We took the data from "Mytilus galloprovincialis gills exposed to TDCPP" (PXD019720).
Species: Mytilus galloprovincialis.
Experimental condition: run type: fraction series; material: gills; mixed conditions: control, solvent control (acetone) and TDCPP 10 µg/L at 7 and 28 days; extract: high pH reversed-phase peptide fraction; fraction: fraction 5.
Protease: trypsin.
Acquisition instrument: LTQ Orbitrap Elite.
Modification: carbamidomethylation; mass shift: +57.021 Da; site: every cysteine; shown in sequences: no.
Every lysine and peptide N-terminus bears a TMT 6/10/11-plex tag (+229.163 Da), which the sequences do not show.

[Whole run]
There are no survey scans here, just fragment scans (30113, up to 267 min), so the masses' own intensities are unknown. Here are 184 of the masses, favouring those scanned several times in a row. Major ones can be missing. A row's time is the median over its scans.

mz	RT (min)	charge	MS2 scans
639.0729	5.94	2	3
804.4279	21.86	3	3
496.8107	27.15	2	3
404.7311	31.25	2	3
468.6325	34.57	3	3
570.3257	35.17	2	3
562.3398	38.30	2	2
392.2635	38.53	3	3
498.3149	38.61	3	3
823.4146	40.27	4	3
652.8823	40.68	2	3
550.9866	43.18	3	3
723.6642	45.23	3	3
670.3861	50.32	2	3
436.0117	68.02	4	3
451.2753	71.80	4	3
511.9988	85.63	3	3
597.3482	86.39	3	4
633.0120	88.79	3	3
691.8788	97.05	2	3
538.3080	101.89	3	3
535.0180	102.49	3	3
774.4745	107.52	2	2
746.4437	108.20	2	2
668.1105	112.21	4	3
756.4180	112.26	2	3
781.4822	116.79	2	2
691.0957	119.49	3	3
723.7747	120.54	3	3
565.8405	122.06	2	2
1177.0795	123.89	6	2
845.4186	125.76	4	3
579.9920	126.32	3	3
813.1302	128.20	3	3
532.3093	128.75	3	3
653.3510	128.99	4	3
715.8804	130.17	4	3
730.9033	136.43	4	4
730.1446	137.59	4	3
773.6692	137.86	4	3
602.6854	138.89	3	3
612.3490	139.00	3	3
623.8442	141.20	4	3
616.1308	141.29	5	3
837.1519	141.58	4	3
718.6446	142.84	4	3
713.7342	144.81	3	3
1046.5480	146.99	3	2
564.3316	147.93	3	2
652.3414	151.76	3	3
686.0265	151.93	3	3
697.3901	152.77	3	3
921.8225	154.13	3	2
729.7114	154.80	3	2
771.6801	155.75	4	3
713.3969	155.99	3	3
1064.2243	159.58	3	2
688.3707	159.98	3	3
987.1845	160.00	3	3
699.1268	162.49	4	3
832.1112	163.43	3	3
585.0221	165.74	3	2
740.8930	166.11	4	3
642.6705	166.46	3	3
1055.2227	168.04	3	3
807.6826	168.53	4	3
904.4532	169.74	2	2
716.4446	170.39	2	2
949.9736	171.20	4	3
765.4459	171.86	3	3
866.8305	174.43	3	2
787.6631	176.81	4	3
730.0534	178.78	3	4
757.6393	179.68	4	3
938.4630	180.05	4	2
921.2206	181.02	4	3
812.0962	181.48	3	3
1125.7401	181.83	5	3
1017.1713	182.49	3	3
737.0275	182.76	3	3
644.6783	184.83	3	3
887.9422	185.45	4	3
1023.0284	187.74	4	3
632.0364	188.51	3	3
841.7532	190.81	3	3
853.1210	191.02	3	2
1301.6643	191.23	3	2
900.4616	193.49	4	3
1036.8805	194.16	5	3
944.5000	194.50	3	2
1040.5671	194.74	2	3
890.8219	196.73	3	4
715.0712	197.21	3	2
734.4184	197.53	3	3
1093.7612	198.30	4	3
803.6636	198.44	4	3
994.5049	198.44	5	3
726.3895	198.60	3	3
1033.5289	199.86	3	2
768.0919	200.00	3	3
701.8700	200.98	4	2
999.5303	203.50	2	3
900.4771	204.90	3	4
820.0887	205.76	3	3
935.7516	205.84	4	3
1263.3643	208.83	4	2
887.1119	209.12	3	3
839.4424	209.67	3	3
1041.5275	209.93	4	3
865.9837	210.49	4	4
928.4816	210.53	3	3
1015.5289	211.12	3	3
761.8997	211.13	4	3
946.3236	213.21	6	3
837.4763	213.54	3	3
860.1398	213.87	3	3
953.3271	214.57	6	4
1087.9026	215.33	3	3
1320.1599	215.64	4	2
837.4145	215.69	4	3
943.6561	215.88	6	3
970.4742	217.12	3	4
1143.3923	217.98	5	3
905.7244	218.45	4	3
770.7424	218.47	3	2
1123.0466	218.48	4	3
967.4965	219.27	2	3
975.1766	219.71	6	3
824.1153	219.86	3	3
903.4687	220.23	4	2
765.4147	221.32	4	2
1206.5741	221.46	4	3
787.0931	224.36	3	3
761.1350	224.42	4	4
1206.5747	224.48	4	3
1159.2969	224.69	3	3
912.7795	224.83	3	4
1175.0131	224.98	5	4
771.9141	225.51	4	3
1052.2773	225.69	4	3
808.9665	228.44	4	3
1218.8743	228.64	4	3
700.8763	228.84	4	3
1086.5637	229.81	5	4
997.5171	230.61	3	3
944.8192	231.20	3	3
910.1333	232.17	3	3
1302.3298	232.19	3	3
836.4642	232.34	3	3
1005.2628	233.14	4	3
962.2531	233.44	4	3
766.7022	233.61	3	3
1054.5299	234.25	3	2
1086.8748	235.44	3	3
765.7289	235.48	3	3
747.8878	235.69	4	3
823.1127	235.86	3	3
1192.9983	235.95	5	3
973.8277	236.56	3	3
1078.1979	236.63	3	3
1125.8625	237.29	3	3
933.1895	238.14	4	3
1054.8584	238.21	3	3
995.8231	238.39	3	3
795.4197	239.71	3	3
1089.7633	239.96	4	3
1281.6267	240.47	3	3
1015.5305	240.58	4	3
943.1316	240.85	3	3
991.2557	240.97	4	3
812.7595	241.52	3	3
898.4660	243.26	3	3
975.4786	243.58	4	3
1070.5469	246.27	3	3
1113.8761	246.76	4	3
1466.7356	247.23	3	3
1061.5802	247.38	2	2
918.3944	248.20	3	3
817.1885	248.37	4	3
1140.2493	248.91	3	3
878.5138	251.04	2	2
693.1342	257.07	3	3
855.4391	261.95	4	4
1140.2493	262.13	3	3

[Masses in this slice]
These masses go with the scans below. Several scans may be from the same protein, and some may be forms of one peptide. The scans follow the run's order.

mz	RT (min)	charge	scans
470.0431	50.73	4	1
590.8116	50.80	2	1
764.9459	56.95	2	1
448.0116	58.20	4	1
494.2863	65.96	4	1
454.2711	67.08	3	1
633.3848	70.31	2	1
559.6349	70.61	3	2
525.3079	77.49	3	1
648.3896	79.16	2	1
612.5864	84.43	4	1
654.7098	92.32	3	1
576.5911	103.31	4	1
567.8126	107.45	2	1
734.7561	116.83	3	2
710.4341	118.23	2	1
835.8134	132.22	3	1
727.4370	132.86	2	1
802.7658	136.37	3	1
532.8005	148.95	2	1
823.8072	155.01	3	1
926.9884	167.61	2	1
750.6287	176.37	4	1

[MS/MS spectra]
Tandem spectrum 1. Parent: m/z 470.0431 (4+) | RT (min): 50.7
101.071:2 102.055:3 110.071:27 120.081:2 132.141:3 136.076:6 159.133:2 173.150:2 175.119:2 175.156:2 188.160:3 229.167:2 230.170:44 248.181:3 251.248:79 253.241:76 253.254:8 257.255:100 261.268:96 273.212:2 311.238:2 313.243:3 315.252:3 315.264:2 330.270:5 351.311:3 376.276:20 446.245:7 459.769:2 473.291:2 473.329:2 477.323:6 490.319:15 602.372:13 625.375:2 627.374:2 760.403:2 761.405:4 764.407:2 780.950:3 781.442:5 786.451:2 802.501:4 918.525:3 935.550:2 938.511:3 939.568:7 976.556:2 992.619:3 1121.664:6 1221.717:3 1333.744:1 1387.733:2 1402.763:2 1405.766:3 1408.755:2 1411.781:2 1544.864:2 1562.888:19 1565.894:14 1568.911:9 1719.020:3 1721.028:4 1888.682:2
Top candidate: TDKDKPEK
Estimated confidence: 65%
From: Ig-like domain-containing protein (MGAL_10B063123, A0A8B6C7W9), if the peptide is right
Matched peaks: 102.055 (immonium E), 230.170 (intact tag), 376.276 (y1), 446.245 (b2), 459.769 (b4++), 602.372 (y3), 918.525 (b4)

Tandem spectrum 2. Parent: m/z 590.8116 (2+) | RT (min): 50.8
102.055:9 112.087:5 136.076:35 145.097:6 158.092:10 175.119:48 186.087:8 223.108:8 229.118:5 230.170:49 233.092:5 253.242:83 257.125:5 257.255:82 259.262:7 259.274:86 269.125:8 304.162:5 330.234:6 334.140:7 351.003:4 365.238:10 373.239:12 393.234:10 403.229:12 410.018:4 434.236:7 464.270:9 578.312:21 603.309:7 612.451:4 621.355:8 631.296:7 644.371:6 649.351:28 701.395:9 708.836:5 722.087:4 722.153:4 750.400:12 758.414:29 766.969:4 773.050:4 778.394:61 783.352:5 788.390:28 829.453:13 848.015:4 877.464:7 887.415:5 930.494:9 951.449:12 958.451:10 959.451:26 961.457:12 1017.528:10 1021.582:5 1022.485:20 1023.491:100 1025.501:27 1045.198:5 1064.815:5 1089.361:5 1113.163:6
Top candidate: YANAEVER
Estimated confidence: 99%
From: Tektin (MGAL_10B025588, A0A8B6GPN2)
Matched peaks: 102.055 (immonium E), 112.087 (immonium R-NH3), 136.076 (immonium Y), 158.092 (y1-NH3), 175.119 (y1), 230.170 (intact tag), 257.125 (int. ANA), 304.162 (y2), 365.238 (a1), 393.234 (b1), 403.229 (y3), 464.270 (b2), 578.312 (b3), 603.309 (y5), 621.355 (a4), 649.351 (b4), 750.400 (a5), 778.394 (b5), 788.390 (y7), 877.464 (b6)

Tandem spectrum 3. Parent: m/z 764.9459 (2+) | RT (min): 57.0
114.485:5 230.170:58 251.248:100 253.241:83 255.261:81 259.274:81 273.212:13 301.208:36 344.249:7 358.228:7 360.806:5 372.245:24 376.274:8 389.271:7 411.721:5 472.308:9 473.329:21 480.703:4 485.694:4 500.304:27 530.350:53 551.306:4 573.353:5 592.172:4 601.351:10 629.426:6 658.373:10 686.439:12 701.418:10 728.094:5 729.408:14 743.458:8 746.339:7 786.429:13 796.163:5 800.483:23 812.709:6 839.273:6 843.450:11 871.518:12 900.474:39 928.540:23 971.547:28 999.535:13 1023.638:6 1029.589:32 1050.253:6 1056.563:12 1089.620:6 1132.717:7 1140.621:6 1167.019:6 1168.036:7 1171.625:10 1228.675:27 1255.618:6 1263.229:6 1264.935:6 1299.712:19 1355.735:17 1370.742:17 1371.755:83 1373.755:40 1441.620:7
Top candidate: AAQTGAGGGVGPK
Estimated confidence: 99%
From: Trichohyalin-plectin-homology domain-containing protein (MGAL_10B032297, A0A8B6CA14)
Matched peaks: 230.170 (intact tag), 273.212 (a1), 301.208 (b1), 344.249 (a2), 372.245 (b2), 376.274 (y1), 472.308 (a3), 473.329 (y2), 500.304 (b3), 530.350 (y3), 573.353 (a4), 601.351 (b4), 658.373 (b5), 686.439 (y5), 701.418 (a6), 729.408 (b6), 743.458 (y6), 786.429 (b7), 800.483 (y7), 843.450 (b8), 871.518 (y8), 900.474 (b9), 928.540 (y9), 971.547 (a10), 999.535 (b10), 1029.589 (y10), 1056.563 (b11), 1140.621 (y11-NH3), 1228.675 (y12)

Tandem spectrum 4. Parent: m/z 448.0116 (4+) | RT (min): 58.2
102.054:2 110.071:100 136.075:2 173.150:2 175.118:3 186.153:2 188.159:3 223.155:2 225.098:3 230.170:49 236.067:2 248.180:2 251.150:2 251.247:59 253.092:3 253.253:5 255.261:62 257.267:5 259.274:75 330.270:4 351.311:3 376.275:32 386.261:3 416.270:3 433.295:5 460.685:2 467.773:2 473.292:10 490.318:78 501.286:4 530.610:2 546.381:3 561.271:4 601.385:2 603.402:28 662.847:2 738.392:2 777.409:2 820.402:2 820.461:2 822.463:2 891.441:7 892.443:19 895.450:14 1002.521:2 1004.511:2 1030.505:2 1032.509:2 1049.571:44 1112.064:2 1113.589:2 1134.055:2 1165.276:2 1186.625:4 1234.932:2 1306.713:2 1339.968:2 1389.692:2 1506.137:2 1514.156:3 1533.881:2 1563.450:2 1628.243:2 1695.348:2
Top candidate: SKMEDHLNK
Estimated confidence: 90%
From: Tektin (MGAL_10B025588, A0A8B6GPN2)
Matched peaks: 102.054 (immonium E), 110.071 (immonium H), 223.155 (int. HL-CO), 225.098 (int. DH-CO), 230.170 (intact tag), 251.150 (int. HL), 253.092 (int. DH), 376.275 (y1), 467.773 (b4++), 473.292 (y2-NH3), 490.318 (y2), 603.402 (y3), 1049.571 (b5), 1186.625 (b6)

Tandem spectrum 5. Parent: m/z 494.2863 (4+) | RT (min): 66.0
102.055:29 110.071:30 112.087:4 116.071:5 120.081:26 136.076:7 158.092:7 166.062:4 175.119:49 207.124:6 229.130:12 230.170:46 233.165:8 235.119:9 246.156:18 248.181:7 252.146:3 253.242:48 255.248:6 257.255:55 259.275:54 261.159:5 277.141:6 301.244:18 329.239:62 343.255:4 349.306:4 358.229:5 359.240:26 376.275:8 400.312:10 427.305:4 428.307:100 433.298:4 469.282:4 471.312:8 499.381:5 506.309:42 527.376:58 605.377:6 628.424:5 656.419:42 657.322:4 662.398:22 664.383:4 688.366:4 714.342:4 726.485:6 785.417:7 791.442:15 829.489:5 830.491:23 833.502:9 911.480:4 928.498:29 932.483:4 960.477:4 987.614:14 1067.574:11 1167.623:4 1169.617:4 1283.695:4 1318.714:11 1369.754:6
Top candidate: VVVEPHRHEGVFIAR
Estimated confidence: 99%
From: rRNA 2'-O-methyltransferase fibrillarin (MGAL_10B073723, A0A8B6ENU1)
Matched peaks: 102.055 (immonium E), 110.071 (immonium H), 112.087 (immonium R-NH3), 120.081 (immonium F), 158.092 (y1-NH3), 175.119 (y1), 207.124 (int. PH-CO), 229.130 (y2-NH3), 230.170 (intact tag), 233.165 (int. FI-CO), 235.119 (int. PH), 246.156 (y2), 261.159 (int. FI), 301.244 (a1), 329.239 (b1), 359.240 (y3), 400.312 (a2), 428.307 (b2), 499.381 (a3), 506.309 (y4), 527.376 (b3), 605.377 (y5), 628.424 (a4), 656.419 (b4), 657.322 (int. PHRHE), 662.398 (y6), 714.342 (int. PHRHEG), 791.442 (y7), 911.480 (y8-NH3), 928.498 (y8), 1067.574 (y9-NH3), 1318.714 (y11), 1369.754 (b10)

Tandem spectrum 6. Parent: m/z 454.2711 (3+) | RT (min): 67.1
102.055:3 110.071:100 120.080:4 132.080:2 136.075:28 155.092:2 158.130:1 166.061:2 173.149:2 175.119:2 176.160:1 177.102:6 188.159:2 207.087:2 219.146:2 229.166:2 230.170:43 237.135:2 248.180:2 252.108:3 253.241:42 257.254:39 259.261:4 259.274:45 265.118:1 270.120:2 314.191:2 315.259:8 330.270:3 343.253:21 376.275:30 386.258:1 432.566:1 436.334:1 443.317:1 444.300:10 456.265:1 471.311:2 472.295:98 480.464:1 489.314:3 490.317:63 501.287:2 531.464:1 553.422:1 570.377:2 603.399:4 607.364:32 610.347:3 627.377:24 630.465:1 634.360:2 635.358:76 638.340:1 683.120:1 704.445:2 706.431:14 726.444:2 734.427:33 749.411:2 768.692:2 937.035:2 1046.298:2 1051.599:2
Top candidate: IEYVHNK
Estimated confidence: 99%
From: Casein kinase I isoform alpha (MGAL_10B030004, A0A8B6FHB0)
Matched peaks: 102.055 (immonium E), 110.071 (immonium H), 136.075 (immonium Y), 230.170 (intact tag), 237.135 (int. VH), 252.108 (int. HN), 314.191 (y3++), 315.259 (a1), 343.253 (b1), 376.275 (y1), 444.300 (a2), 472.295 (b2), 490.317 (y2), 607.364 (a3), 610.347 (y3-NH3), 627.377 (y3), 635.358 (b3), 706.431 (a4), 726.444 (y4), 734.427 (b4)

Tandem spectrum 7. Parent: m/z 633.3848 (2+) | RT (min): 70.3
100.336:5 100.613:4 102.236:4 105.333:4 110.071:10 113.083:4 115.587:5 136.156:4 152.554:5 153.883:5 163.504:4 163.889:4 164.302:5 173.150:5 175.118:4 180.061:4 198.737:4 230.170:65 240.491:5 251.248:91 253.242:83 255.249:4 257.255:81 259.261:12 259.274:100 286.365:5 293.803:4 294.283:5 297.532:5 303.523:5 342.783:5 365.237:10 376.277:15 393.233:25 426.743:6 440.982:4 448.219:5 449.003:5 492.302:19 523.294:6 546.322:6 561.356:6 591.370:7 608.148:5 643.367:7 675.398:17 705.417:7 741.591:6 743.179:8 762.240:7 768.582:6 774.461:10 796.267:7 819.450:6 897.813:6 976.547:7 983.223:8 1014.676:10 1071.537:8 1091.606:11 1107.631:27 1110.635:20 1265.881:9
Top candidate: YVVNNAK
Estimated confidence: 90%
From: Neutral cholesterol ester hydrolase 1 (MGAL_10B029108, A0A8B6DVU5)
Matched peaks: 230.170 (intact tag), 365.237 (a1), 376.277 (y1), 393.233 (b1), 492.302 (b2), 561.356 (y3), 591.370 (b3), 675.398 (y4), 705.417 (b4), 774.461 (y5), 819.450 (b5)

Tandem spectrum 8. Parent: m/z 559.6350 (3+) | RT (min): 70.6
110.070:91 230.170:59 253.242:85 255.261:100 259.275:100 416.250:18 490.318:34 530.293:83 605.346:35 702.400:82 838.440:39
Top candidate: WNPPNHPDNK
Estimated confidence: 99%
From: Phosphoinositide phospholipase C (MGAL_10B063215, A0A8B6GJX6)
Matched peaks: 110.070 (immonium H), 230.170 (intact tag), 416.250 (b1), 490.318 (y2), 530.293 (b2), 605.346 (y3), 702.400 (y4), 838.440 (b5)

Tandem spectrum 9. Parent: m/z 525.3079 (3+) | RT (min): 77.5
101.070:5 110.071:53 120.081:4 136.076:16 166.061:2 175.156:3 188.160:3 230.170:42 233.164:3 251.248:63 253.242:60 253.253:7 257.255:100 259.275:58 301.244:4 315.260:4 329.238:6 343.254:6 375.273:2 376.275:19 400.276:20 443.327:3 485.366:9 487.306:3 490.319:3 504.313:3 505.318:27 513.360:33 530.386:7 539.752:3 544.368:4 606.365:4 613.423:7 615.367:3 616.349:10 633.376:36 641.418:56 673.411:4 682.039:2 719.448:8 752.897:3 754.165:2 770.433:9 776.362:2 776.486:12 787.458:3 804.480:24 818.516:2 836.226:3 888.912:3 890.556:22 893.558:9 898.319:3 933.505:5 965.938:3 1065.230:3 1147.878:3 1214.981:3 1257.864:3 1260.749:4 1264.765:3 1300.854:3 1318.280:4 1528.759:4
Top candidate: LGIQYHQEK
Estimated confidence: 99%
From: Trichohyalin-plectin-homology domain-containing protein (MGAL_10B032297, A0A8B6CA14)
Matched peaks: 101.070 (immonium Q), 110.071 (immonium H), 136.076 (immonium Y), 230.170 (intact tag), 315.260 (a1), 343.254 (b1), 376.275 (y1), 400.276 (b2), 485.366 (a3), 487.306 (y2-H2O), 505.318 (y2), 513.360 (b3), 613.423 (a4), 615.367 (y3-H2O), 616.349 (y3-NH3), 633.376 (y3), 641.418 (b4), 770.433 (y4), 776.486 (a5), 787.458 (b5-NH3), 804.480 (b5), 933.505 (y5)

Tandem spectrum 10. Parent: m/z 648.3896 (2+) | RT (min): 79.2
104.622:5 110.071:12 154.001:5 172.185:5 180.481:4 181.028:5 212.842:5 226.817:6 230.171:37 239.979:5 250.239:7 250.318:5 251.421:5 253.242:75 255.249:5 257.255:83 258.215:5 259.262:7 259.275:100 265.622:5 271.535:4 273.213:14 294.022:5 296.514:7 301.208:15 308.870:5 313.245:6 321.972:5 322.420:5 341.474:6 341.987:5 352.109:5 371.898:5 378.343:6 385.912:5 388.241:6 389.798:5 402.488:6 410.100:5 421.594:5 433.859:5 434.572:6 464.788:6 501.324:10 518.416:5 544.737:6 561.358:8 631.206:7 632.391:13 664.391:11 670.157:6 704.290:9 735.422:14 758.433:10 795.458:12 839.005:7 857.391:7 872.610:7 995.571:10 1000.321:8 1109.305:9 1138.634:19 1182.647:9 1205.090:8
Top candidate: ASLYAQGK
Estimated confidence: 98%
From: E3 ubiquitin-protein ligase NRDP1 (MGAL_10B069036, A0A8B6DH00)
Matched peaks: 230.171 (intact tag), 273.213 (a1), 301.208 (b1), 388.241 (b2), 501.324 (b3), 561.358 (y3), 632.391 (y4), 664.391 (b4), 735.422 (b5), 795.458 (y5), 995.571 (y7)

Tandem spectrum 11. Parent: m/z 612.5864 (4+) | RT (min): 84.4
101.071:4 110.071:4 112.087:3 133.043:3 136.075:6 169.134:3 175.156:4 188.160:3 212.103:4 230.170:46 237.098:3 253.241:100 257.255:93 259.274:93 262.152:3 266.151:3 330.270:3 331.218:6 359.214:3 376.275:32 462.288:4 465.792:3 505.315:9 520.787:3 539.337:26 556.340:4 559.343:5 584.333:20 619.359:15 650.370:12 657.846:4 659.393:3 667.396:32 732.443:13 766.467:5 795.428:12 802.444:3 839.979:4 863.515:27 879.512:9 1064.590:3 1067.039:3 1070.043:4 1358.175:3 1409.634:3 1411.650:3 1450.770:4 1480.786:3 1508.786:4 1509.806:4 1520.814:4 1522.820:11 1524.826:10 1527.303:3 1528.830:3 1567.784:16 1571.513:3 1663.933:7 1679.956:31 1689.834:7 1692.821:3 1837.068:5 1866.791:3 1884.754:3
Top candidate: TNRPNVELCRDPVQYK
Estimated confidence: 90%
From: Tektin (MGAL_10B025588, A0A8B6GPN2)
Matched peaks: 101.071 (immonium Q), 112.087 (immonium R-NH3), 133.043 (immonium C(cam)), 136.075 (immonium Y), 230.170 (intact tag), 331.218 (b1), 376.275 (y1), 520.787 (b7++), 539.337 (y2), 584.333 (b3-NH3), 650.370 (y3-NH3), 667.396 (y3), 766.467 (y4), 795.428 (b5-NH3), 863.515 (y5), 1567.784 (b11-NH3)

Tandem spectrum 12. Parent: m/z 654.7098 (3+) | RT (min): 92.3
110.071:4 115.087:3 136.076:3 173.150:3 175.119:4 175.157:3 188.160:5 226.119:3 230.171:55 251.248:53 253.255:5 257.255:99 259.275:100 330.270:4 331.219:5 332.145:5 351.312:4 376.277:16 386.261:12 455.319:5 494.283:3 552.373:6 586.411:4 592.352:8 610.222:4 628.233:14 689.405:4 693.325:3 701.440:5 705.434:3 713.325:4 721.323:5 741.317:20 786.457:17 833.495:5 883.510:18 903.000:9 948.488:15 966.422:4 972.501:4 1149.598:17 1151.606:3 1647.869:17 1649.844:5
Top candidate: TYYKDQITDK
Estimated confidence: 90%
From: Opine dehydrogenase domain-containing protein (MGAL_10B022200, A0A8B6EE00)
Matched peaks: 136.076 (immonium Y), 230.171 (intact tag), 331.219 (b1), 376.277 (y1), 494.283 (b2), 592.352 (y3), 705.434 (y4), 833.495 (y5)

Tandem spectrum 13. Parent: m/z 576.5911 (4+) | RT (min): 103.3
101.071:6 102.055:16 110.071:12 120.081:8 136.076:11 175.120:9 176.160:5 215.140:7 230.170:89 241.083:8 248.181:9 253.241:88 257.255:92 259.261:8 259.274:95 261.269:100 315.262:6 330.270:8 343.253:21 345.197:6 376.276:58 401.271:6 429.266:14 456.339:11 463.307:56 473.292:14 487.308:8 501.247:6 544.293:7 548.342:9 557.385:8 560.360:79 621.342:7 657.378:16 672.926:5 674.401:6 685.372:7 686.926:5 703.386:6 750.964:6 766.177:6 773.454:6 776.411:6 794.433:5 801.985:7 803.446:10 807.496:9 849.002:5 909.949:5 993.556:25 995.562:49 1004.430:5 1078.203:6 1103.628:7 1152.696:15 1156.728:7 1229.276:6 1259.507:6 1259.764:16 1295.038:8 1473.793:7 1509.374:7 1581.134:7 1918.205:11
Top candidate: IITSEKELQENPSK
Estimated confidence: 99%
From: Protein dpy-30 homolog (MGAL_10B044508, A0A8B6BZA3)
Matched peaks: 101.071 (immonium Q), 102.055 (immonium E), 230.170 (intact tag), 315.262 (a1), 343.253 (b1), 376.276 (y1), 456.339 (b2), 463.307 (y2), 557.385 (b3), 560.360 (y3), 657.378 (y4-NH3), 674.401 (y4), 686.926 (b8++), 703.386 (int. SEKE), 773.454 (b5), 803.446 (y5), 1259.764 (b7)

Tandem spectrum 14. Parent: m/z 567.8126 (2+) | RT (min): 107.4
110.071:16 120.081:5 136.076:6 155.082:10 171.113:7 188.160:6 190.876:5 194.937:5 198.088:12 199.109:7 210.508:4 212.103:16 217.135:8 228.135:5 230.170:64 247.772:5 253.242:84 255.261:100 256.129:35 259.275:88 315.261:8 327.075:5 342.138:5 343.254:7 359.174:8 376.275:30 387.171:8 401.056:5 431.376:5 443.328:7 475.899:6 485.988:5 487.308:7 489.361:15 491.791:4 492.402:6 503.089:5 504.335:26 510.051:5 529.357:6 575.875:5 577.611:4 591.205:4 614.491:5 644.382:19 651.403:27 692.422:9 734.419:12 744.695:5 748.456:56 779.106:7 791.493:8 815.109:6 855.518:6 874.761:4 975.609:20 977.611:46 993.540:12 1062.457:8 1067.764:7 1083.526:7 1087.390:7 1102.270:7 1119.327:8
Top candidate: no confident match

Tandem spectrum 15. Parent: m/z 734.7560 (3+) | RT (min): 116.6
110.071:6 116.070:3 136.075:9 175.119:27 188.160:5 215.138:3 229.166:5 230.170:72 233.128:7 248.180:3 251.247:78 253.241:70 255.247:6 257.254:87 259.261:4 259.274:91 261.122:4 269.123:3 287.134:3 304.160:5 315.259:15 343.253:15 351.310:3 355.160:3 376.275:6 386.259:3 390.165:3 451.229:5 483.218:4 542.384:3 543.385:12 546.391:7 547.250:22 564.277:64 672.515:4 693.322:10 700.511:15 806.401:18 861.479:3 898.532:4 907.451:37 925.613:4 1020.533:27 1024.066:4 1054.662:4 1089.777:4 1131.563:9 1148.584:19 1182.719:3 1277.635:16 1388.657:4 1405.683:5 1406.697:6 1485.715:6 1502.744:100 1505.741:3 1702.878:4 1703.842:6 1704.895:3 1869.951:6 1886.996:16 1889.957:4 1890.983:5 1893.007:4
Top candidate: IKPQEQLTLEPYER
Estimated confidence: 99%
From: rRNA 2'-O-methyltransferase fibrillarin (MGAL_10B073723, A0A8B6ENU1)
Matched peaks: 136.075 (immonium Y), 175.119 (y1), 215.138 (int. LT), 230.170 (intact tag), 233.128 (int. PY-CO), 261.122 (int. PY), 287.134 (y2-NH3), 304.160 (y2), 315.259 (a1), 343.253 (b1), 355.160 (int. PQE), 390.165 (int. EPY), 483.218 (int. PQEQ), 547.250 (y4-NH3), 564.277 (y4), 672.515 (a2), 693.322 (y5), 700.511 (b2), 806.401 (y6), 907.451 (y7), 925.613 (b4), 1020.533 (y8), 1054.662 (b5), 1131.563 (y9-NH3), 1148.584 (y9), 1182.719 (b6), 1277.635 (y10), 1388.657 (y11-NH3), 1405.683 (y11), 1406.697 (y11 13C), 1485.715 (y12-NH3), 1502.744 (y12)

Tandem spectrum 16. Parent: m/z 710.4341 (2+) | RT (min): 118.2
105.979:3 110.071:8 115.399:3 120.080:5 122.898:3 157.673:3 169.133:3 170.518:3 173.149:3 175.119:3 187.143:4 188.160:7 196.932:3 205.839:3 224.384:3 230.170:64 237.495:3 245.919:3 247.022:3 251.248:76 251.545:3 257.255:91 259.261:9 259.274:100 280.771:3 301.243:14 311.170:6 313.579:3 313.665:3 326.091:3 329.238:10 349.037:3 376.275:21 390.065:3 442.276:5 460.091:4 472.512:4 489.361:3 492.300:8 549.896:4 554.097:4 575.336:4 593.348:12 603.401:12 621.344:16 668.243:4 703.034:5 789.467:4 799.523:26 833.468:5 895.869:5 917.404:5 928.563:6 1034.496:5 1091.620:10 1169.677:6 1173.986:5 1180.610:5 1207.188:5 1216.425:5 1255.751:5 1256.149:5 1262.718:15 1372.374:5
Top candidate: VYEPVNLK
Estimated confidence: 99%
From: Neutral cholesterol ester hydrolase 1 (MGAL_10B029108, A0A8B6DVU5)
Matched peaks: 230.170 (intact tag), 301.243 (a1), 311.170 (int. PVN), 329.238 (b1), 376.275 (y1), 489.361 (y2), 492.300 (b2), 593.348 (a3), 603.401 (y3), 621.344 (b3), 799.523 (y5), 928.563 (y6), 1091.620 (y7)

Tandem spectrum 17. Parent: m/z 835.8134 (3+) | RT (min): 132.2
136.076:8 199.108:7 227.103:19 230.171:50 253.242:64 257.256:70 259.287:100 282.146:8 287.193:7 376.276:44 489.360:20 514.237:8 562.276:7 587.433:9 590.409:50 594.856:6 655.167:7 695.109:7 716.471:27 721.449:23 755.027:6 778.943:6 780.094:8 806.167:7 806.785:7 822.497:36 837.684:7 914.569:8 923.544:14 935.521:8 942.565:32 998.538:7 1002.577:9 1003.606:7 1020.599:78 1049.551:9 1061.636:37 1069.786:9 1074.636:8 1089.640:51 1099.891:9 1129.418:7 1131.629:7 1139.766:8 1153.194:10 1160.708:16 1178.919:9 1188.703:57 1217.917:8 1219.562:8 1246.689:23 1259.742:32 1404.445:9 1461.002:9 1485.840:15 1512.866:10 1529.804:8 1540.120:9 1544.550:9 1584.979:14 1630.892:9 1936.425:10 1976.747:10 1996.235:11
Top candidate: KEPEFVAPEPTTMTIK
Estimated confidence: 99%
From: cAMP-regulated phosphoprotein 19 (MGAL_10B003371, A0A8B6DBX6)
Matched peaks: 199.108 (int. PT), 227.103 (int. EP), 230.171 (intact tag), 287.193 (y3-NH3++), 376.276 (y1), 489.360 (y2), 587.433 (b1), 590.409 (y3), 594.856 (b6++), 716.471 (b2), 721.449 (y4), 822.497 (y5), 914.569 (a4), 923.544 (y6), 942.565 (b4), 1020.599 (y7), 1061.636 (a5), 1089.640 (b5), 1131.629 (y8-H2O), 1160.708 (a6), 1188.703 (b6), 1246.689 (y9), 1259.742 (b7), 1485.840 (b9)

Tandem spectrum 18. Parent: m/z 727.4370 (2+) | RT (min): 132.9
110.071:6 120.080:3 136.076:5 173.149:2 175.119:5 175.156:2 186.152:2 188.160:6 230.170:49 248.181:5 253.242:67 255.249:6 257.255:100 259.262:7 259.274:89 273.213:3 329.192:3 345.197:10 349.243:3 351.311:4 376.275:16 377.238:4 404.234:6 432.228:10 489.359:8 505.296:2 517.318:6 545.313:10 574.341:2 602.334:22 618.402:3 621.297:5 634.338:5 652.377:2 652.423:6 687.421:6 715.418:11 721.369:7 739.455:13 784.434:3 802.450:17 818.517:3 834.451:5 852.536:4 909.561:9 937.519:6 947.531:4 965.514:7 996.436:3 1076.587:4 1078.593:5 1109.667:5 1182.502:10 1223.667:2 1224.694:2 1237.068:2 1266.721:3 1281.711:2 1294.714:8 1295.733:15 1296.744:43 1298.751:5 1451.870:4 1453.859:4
Top candidate: DSLGISYIK
Estimated confidence: 99%
From: Opine dehydrogenase domain-containing protein (MGAL_10B022200, A0A8B6EE00)
Matched peaks: 136.076 (immonium Y), 230.170 (intact tag), 345.197 (b1), 376.275 (y1), 404.234 (a2), 432.228 (b2), 489.359 (y2), 517.318 (a3), 545.313 (b3), 574.341 (a4), 602.334 (b4), 652.423 (y3), 687.421 (a5), 715.418 (b5), 739.455 (y4), 784.434 (b6-H2O), 802.450 (b6), 852.536 (y5), 909.561 (y6), 937.519 (a7), 965.514 (b7), 1078.593 (b8), 1109.667 (y8), 1453.859 (precursor)

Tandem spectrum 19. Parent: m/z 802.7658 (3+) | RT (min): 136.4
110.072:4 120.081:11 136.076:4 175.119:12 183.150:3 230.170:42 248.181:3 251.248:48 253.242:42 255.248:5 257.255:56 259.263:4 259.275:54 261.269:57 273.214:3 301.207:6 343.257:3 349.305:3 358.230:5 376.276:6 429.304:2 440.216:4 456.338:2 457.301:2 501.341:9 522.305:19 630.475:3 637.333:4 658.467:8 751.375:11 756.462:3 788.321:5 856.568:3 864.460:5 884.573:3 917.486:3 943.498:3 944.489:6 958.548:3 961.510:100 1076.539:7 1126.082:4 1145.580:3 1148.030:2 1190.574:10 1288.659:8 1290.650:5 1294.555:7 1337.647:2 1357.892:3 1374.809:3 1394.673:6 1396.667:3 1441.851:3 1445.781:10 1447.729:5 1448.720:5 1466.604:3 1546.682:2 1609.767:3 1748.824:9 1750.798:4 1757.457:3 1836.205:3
Top candidate: AKPEQGFNDPLNDFTVR
Estimated confidence: 99%
From: RAC serine/threonine-protein kinase (MGAL_10B008663, A0A8B6CMV6)
Matched peaks: 120.081 (immonium F), 175.119 (y1), 230.170 (intact tag), 273.214 (a1), 301.207 (b1), 440.216 (int. NDPL), 522.305 (y4), 630.475 (a2), 637.333 (y5), 658.467 (b2), 751.375 (y6), 864.460 (y7), 943.498 (y8-H2O), 944.489 (y8-NH3), 961.510 (y8), 1076.539 (y9), 1190.574 (y10), 1337.647 (y11), 1394.673 (y12), 1445.781 (b9), 1748.824 (y15)

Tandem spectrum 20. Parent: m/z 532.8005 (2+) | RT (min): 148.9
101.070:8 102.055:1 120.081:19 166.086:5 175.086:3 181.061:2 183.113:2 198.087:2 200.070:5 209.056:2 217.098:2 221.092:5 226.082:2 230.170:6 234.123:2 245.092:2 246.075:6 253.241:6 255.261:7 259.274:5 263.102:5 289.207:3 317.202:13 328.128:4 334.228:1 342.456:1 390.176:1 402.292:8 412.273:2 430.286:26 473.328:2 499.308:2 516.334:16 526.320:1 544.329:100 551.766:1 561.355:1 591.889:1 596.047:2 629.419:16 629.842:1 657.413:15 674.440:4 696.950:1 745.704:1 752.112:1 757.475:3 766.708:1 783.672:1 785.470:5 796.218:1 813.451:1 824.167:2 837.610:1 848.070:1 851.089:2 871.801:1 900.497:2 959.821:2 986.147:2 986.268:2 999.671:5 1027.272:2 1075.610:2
Top candidate: SINIQNF
Estimated confidence: 99%
From: Tektin (MGAL_10B025588, A0A8B6GPN2)
Matched peaks: 101.070 (immonium Q), 120.081 (immonium F), 166.086 (y1), 230.170 (intact tag), 263.102 (y2-NH3), 289.207 (a1), 317.202 (b1), 390.176 (y3-H2O), 402.292 (a2), 412.273 (b2-H2O), 430.286 (b2), 516.334 (a3), 526.320 (b3-H2O), 544.329 (b3), 629.419 (a4), 657.413 (b4), 757.475 (a5), 785.470 (b5)

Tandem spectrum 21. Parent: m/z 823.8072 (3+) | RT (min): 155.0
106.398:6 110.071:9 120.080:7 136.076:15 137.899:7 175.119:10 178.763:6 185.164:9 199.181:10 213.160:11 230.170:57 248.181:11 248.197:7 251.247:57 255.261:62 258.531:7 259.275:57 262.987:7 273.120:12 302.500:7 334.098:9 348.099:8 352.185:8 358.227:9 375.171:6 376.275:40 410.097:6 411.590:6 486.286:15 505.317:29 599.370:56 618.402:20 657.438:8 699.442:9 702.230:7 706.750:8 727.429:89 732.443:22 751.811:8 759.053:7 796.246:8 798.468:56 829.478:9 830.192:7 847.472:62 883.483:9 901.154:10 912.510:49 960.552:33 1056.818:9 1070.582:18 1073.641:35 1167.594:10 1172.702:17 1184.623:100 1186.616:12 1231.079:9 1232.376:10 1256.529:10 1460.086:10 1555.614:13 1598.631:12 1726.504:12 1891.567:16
Top candidate: QQLQANTGNIVLIDNIEK
Estimated confidence: 99%
From: Protocadherin Fat 4 (MGAL_10B040811, A0A8B6CNR6)
Matched peaks: 185.164 (int. IV-CO), 213.160 (int. IV), 230.170 (intact tag), 273.120 (int. NTG), 358.227 (b1), 376.275 (y1), 486.286 (b2), 505.317 (y2), 599.370 (b3), 618.402 (y3), 727.429 (b4), 732.443 (y4), 798.468 (b5), 847.472 (y5), 912.510 (b6), 960.552 (y6), 1070.582 (b8), 1073.641 (y7), 1167.594 (b9-NH3), 1172.702 (y8), 1184.623 (b9)

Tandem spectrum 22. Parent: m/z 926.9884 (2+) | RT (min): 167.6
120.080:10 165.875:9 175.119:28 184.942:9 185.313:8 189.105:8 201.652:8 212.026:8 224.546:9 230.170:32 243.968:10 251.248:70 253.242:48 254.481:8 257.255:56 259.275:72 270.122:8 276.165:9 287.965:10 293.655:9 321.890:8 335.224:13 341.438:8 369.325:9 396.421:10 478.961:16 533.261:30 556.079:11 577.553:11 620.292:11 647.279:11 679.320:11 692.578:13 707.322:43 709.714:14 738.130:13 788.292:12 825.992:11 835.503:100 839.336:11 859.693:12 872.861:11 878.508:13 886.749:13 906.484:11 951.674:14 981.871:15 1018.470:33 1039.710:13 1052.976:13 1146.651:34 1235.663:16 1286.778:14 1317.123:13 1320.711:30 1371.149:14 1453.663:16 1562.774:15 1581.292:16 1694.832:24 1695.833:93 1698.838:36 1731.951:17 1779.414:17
Top candidate: GMDSSPVDTSVFILR
Estimated confidence: 90%
From: Sulfhydryl light chain (MGAL_10B030682, A0A8B6HRK0)
Matched peaks: 120.080 (immonium F), 175.119 (y1), 230.170 (intact tag), 533.261 (b3), 620.292 (b4), 707.322 (b5), 835.503 (y7), 1018.470 (b8), 1146.651 (y10), 1320.711 (y12)

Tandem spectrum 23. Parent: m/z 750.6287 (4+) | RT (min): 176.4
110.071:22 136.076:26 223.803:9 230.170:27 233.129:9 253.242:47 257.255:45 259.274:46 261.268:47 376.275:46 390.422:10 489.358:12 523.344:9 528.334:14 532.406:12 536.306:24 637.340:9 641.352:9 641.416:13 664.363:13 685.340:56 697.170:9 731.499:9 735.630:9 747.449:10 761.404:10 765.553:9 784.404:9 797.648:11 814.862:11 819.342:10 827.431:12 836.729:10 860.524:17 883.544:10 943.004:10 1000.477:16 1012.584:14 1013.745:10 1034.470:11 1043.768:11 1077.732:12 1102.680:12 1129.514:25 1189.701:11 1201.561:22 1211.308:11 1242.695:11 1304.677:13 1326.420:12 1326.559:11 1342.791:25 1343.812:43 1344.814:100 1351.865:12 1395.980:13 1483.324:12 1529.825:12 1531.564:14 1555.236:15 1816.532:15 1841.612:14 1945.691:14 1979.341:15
Top candidate: YYEVTDEAPYVHYLSLYQCK
Estimated confidence: 90%
From: Coronin-1B/1C/6 (MGAL_10B050757, A0A8B6EMU2)
Matched peaks: 110.071 (immonium H), 136.076 (immonium Y), 230.170 (intact tag), 376.275 (y1), 536.306 (y2), 664.363 (y3), 685.340 (b3), 761.404 (y10-H2O++), 784.404 (b4), 827.431 (y4), 1000.477 (b6), 1129.514 (b7)

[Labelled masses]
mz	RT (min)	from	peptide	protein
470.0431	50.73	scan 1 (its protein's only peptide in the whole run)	TDKDKPEK (uncertain)	Ig-like domain-containing protein (A0A8B6C7W9), if the peptide is right (rests on one peptide)
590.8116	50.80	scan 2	YANAEVER	Tektin (A0A8B6GPN2)
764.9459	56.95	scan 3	AAQTGAGGGVGPK	Trichohyalin-plectin-homology domain-containing protein (A0A8B6CA14)
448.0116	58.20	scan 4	SKMEDHLNK	Tektin (A0A8B6GPN2)
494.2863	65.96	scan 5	VVVEPHRHEGVFIAR	rRNA 2'-O-methyltransferase fibrillarin (A0A8B6ENU1)
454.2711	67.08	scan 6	IEYVHNK	Casein kinase I isoform alpha (A0A8B6FHB0)
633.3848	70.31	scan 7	YVVNNAK	Neutral cholesterol ester hydrolase 1 (A0A8B6DVU5)
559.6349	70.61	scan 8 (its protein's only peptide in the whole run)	WNPPNHPDNK	Phosphoinositide phospholipase C (A0A8B6GJX6) (rests on one peptide)
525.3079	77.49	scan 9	LGIQYHQEK	Trichohyalin-plectin-homology domain-containing protein (A0A8B6CA14)
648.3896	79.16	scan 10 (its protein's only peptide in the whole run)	ASLYAQGK	E3 ubiquitin-protein ligase NRDP1 (A0A8B6DH00) (rests on one peptide)
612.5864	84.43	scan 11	TNRPNVELCRDPVQYK	Tektin (A0A8B6GPN2)
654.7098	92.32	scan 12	TYYKDQITDK	Opine dehydrogenase domain-containing protein (A0A8B6EE00)
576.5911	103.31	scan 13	IITSEKELQENPSK	Protein dpy-30 homolog (A0A8B6BZA3)
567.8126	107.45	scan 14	no label	-
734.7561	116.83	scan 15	IKPQEQLTLEPYER	rRNA 2'-O-methyltransferase fibrillarin (A0A8B6ENU1)
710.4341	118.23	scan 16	VYEPVNLK	Neutral cholesterol ester hydrolase 1 (A0A8B6DVU5)
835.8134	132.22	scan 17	KEPEFVAPEPTTMTIK	cAMP-regulated phosphoprotein 19 (A0A8B6DBX6)
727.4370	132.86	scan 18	DSLGISYIK	Opine dehydrogenase domain-containing protein (A0A8B6EE00)
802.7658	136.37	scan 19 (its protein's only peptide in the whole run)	AKPEQGFNDPLNDFTVR	RAC serine/threonine-protein kinase (A0A8B6CMV6) (rests on one peptide)
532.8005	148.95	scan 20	SINIQNF	Tektin (A0A8B6GPN2)
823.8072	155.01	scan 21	QQLQANTGNIVLIDNIEK	Protocadherin Fat 4 (A0A8B6CNR6)
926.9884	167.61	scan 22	GMDSSPVDTSVFILR	Sulfhydryl light chain (A0A8B6HRK0)
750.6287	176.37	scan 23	YYEVTDEAPYVHYLSLYQCK	Coronin-1B/1C/6 (A0A8B6EMU2)

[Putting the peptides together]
- Scans 2, 4, 11 and 20: 4 peptides of Tektin (MGAL_10B025588, A0A8B6GPN2). These scans cover residues 24-31, 276-284, 321-336 and 396-402 of its 402 residues.
- Scans 3 and 9: 2 peptides of Trichohyalin-plectin-homology domain-containing protein (MGAL_10B032297, A0A8B6CA14). These scans cover residues 241-249 and 490-502 of its 552 residues.
- Scans 5 and 15: 2 peptides of rRNA 2'-O-methyltransferase fibrillarin (MGAL_10B073723, A0A8B6ENU1). These scans cover residues 81-95 and 286-299 of its 313 residues.
- Scans 7 and 16: 2 peptides of Neutral cholesterol ester hydrolase 1 (MGAL_10B029108, A0A8B6DVU5). These scans cover residues 138-145 and 209-215 of its 446 residues.
- Scans 12 and 18: 2 peptides of Opine dehydrogenase domain-containing protein (MGAL_10B022200, A0A8B6EE00). These scans cover residues 169-177 and 288-297 of its 404 residues.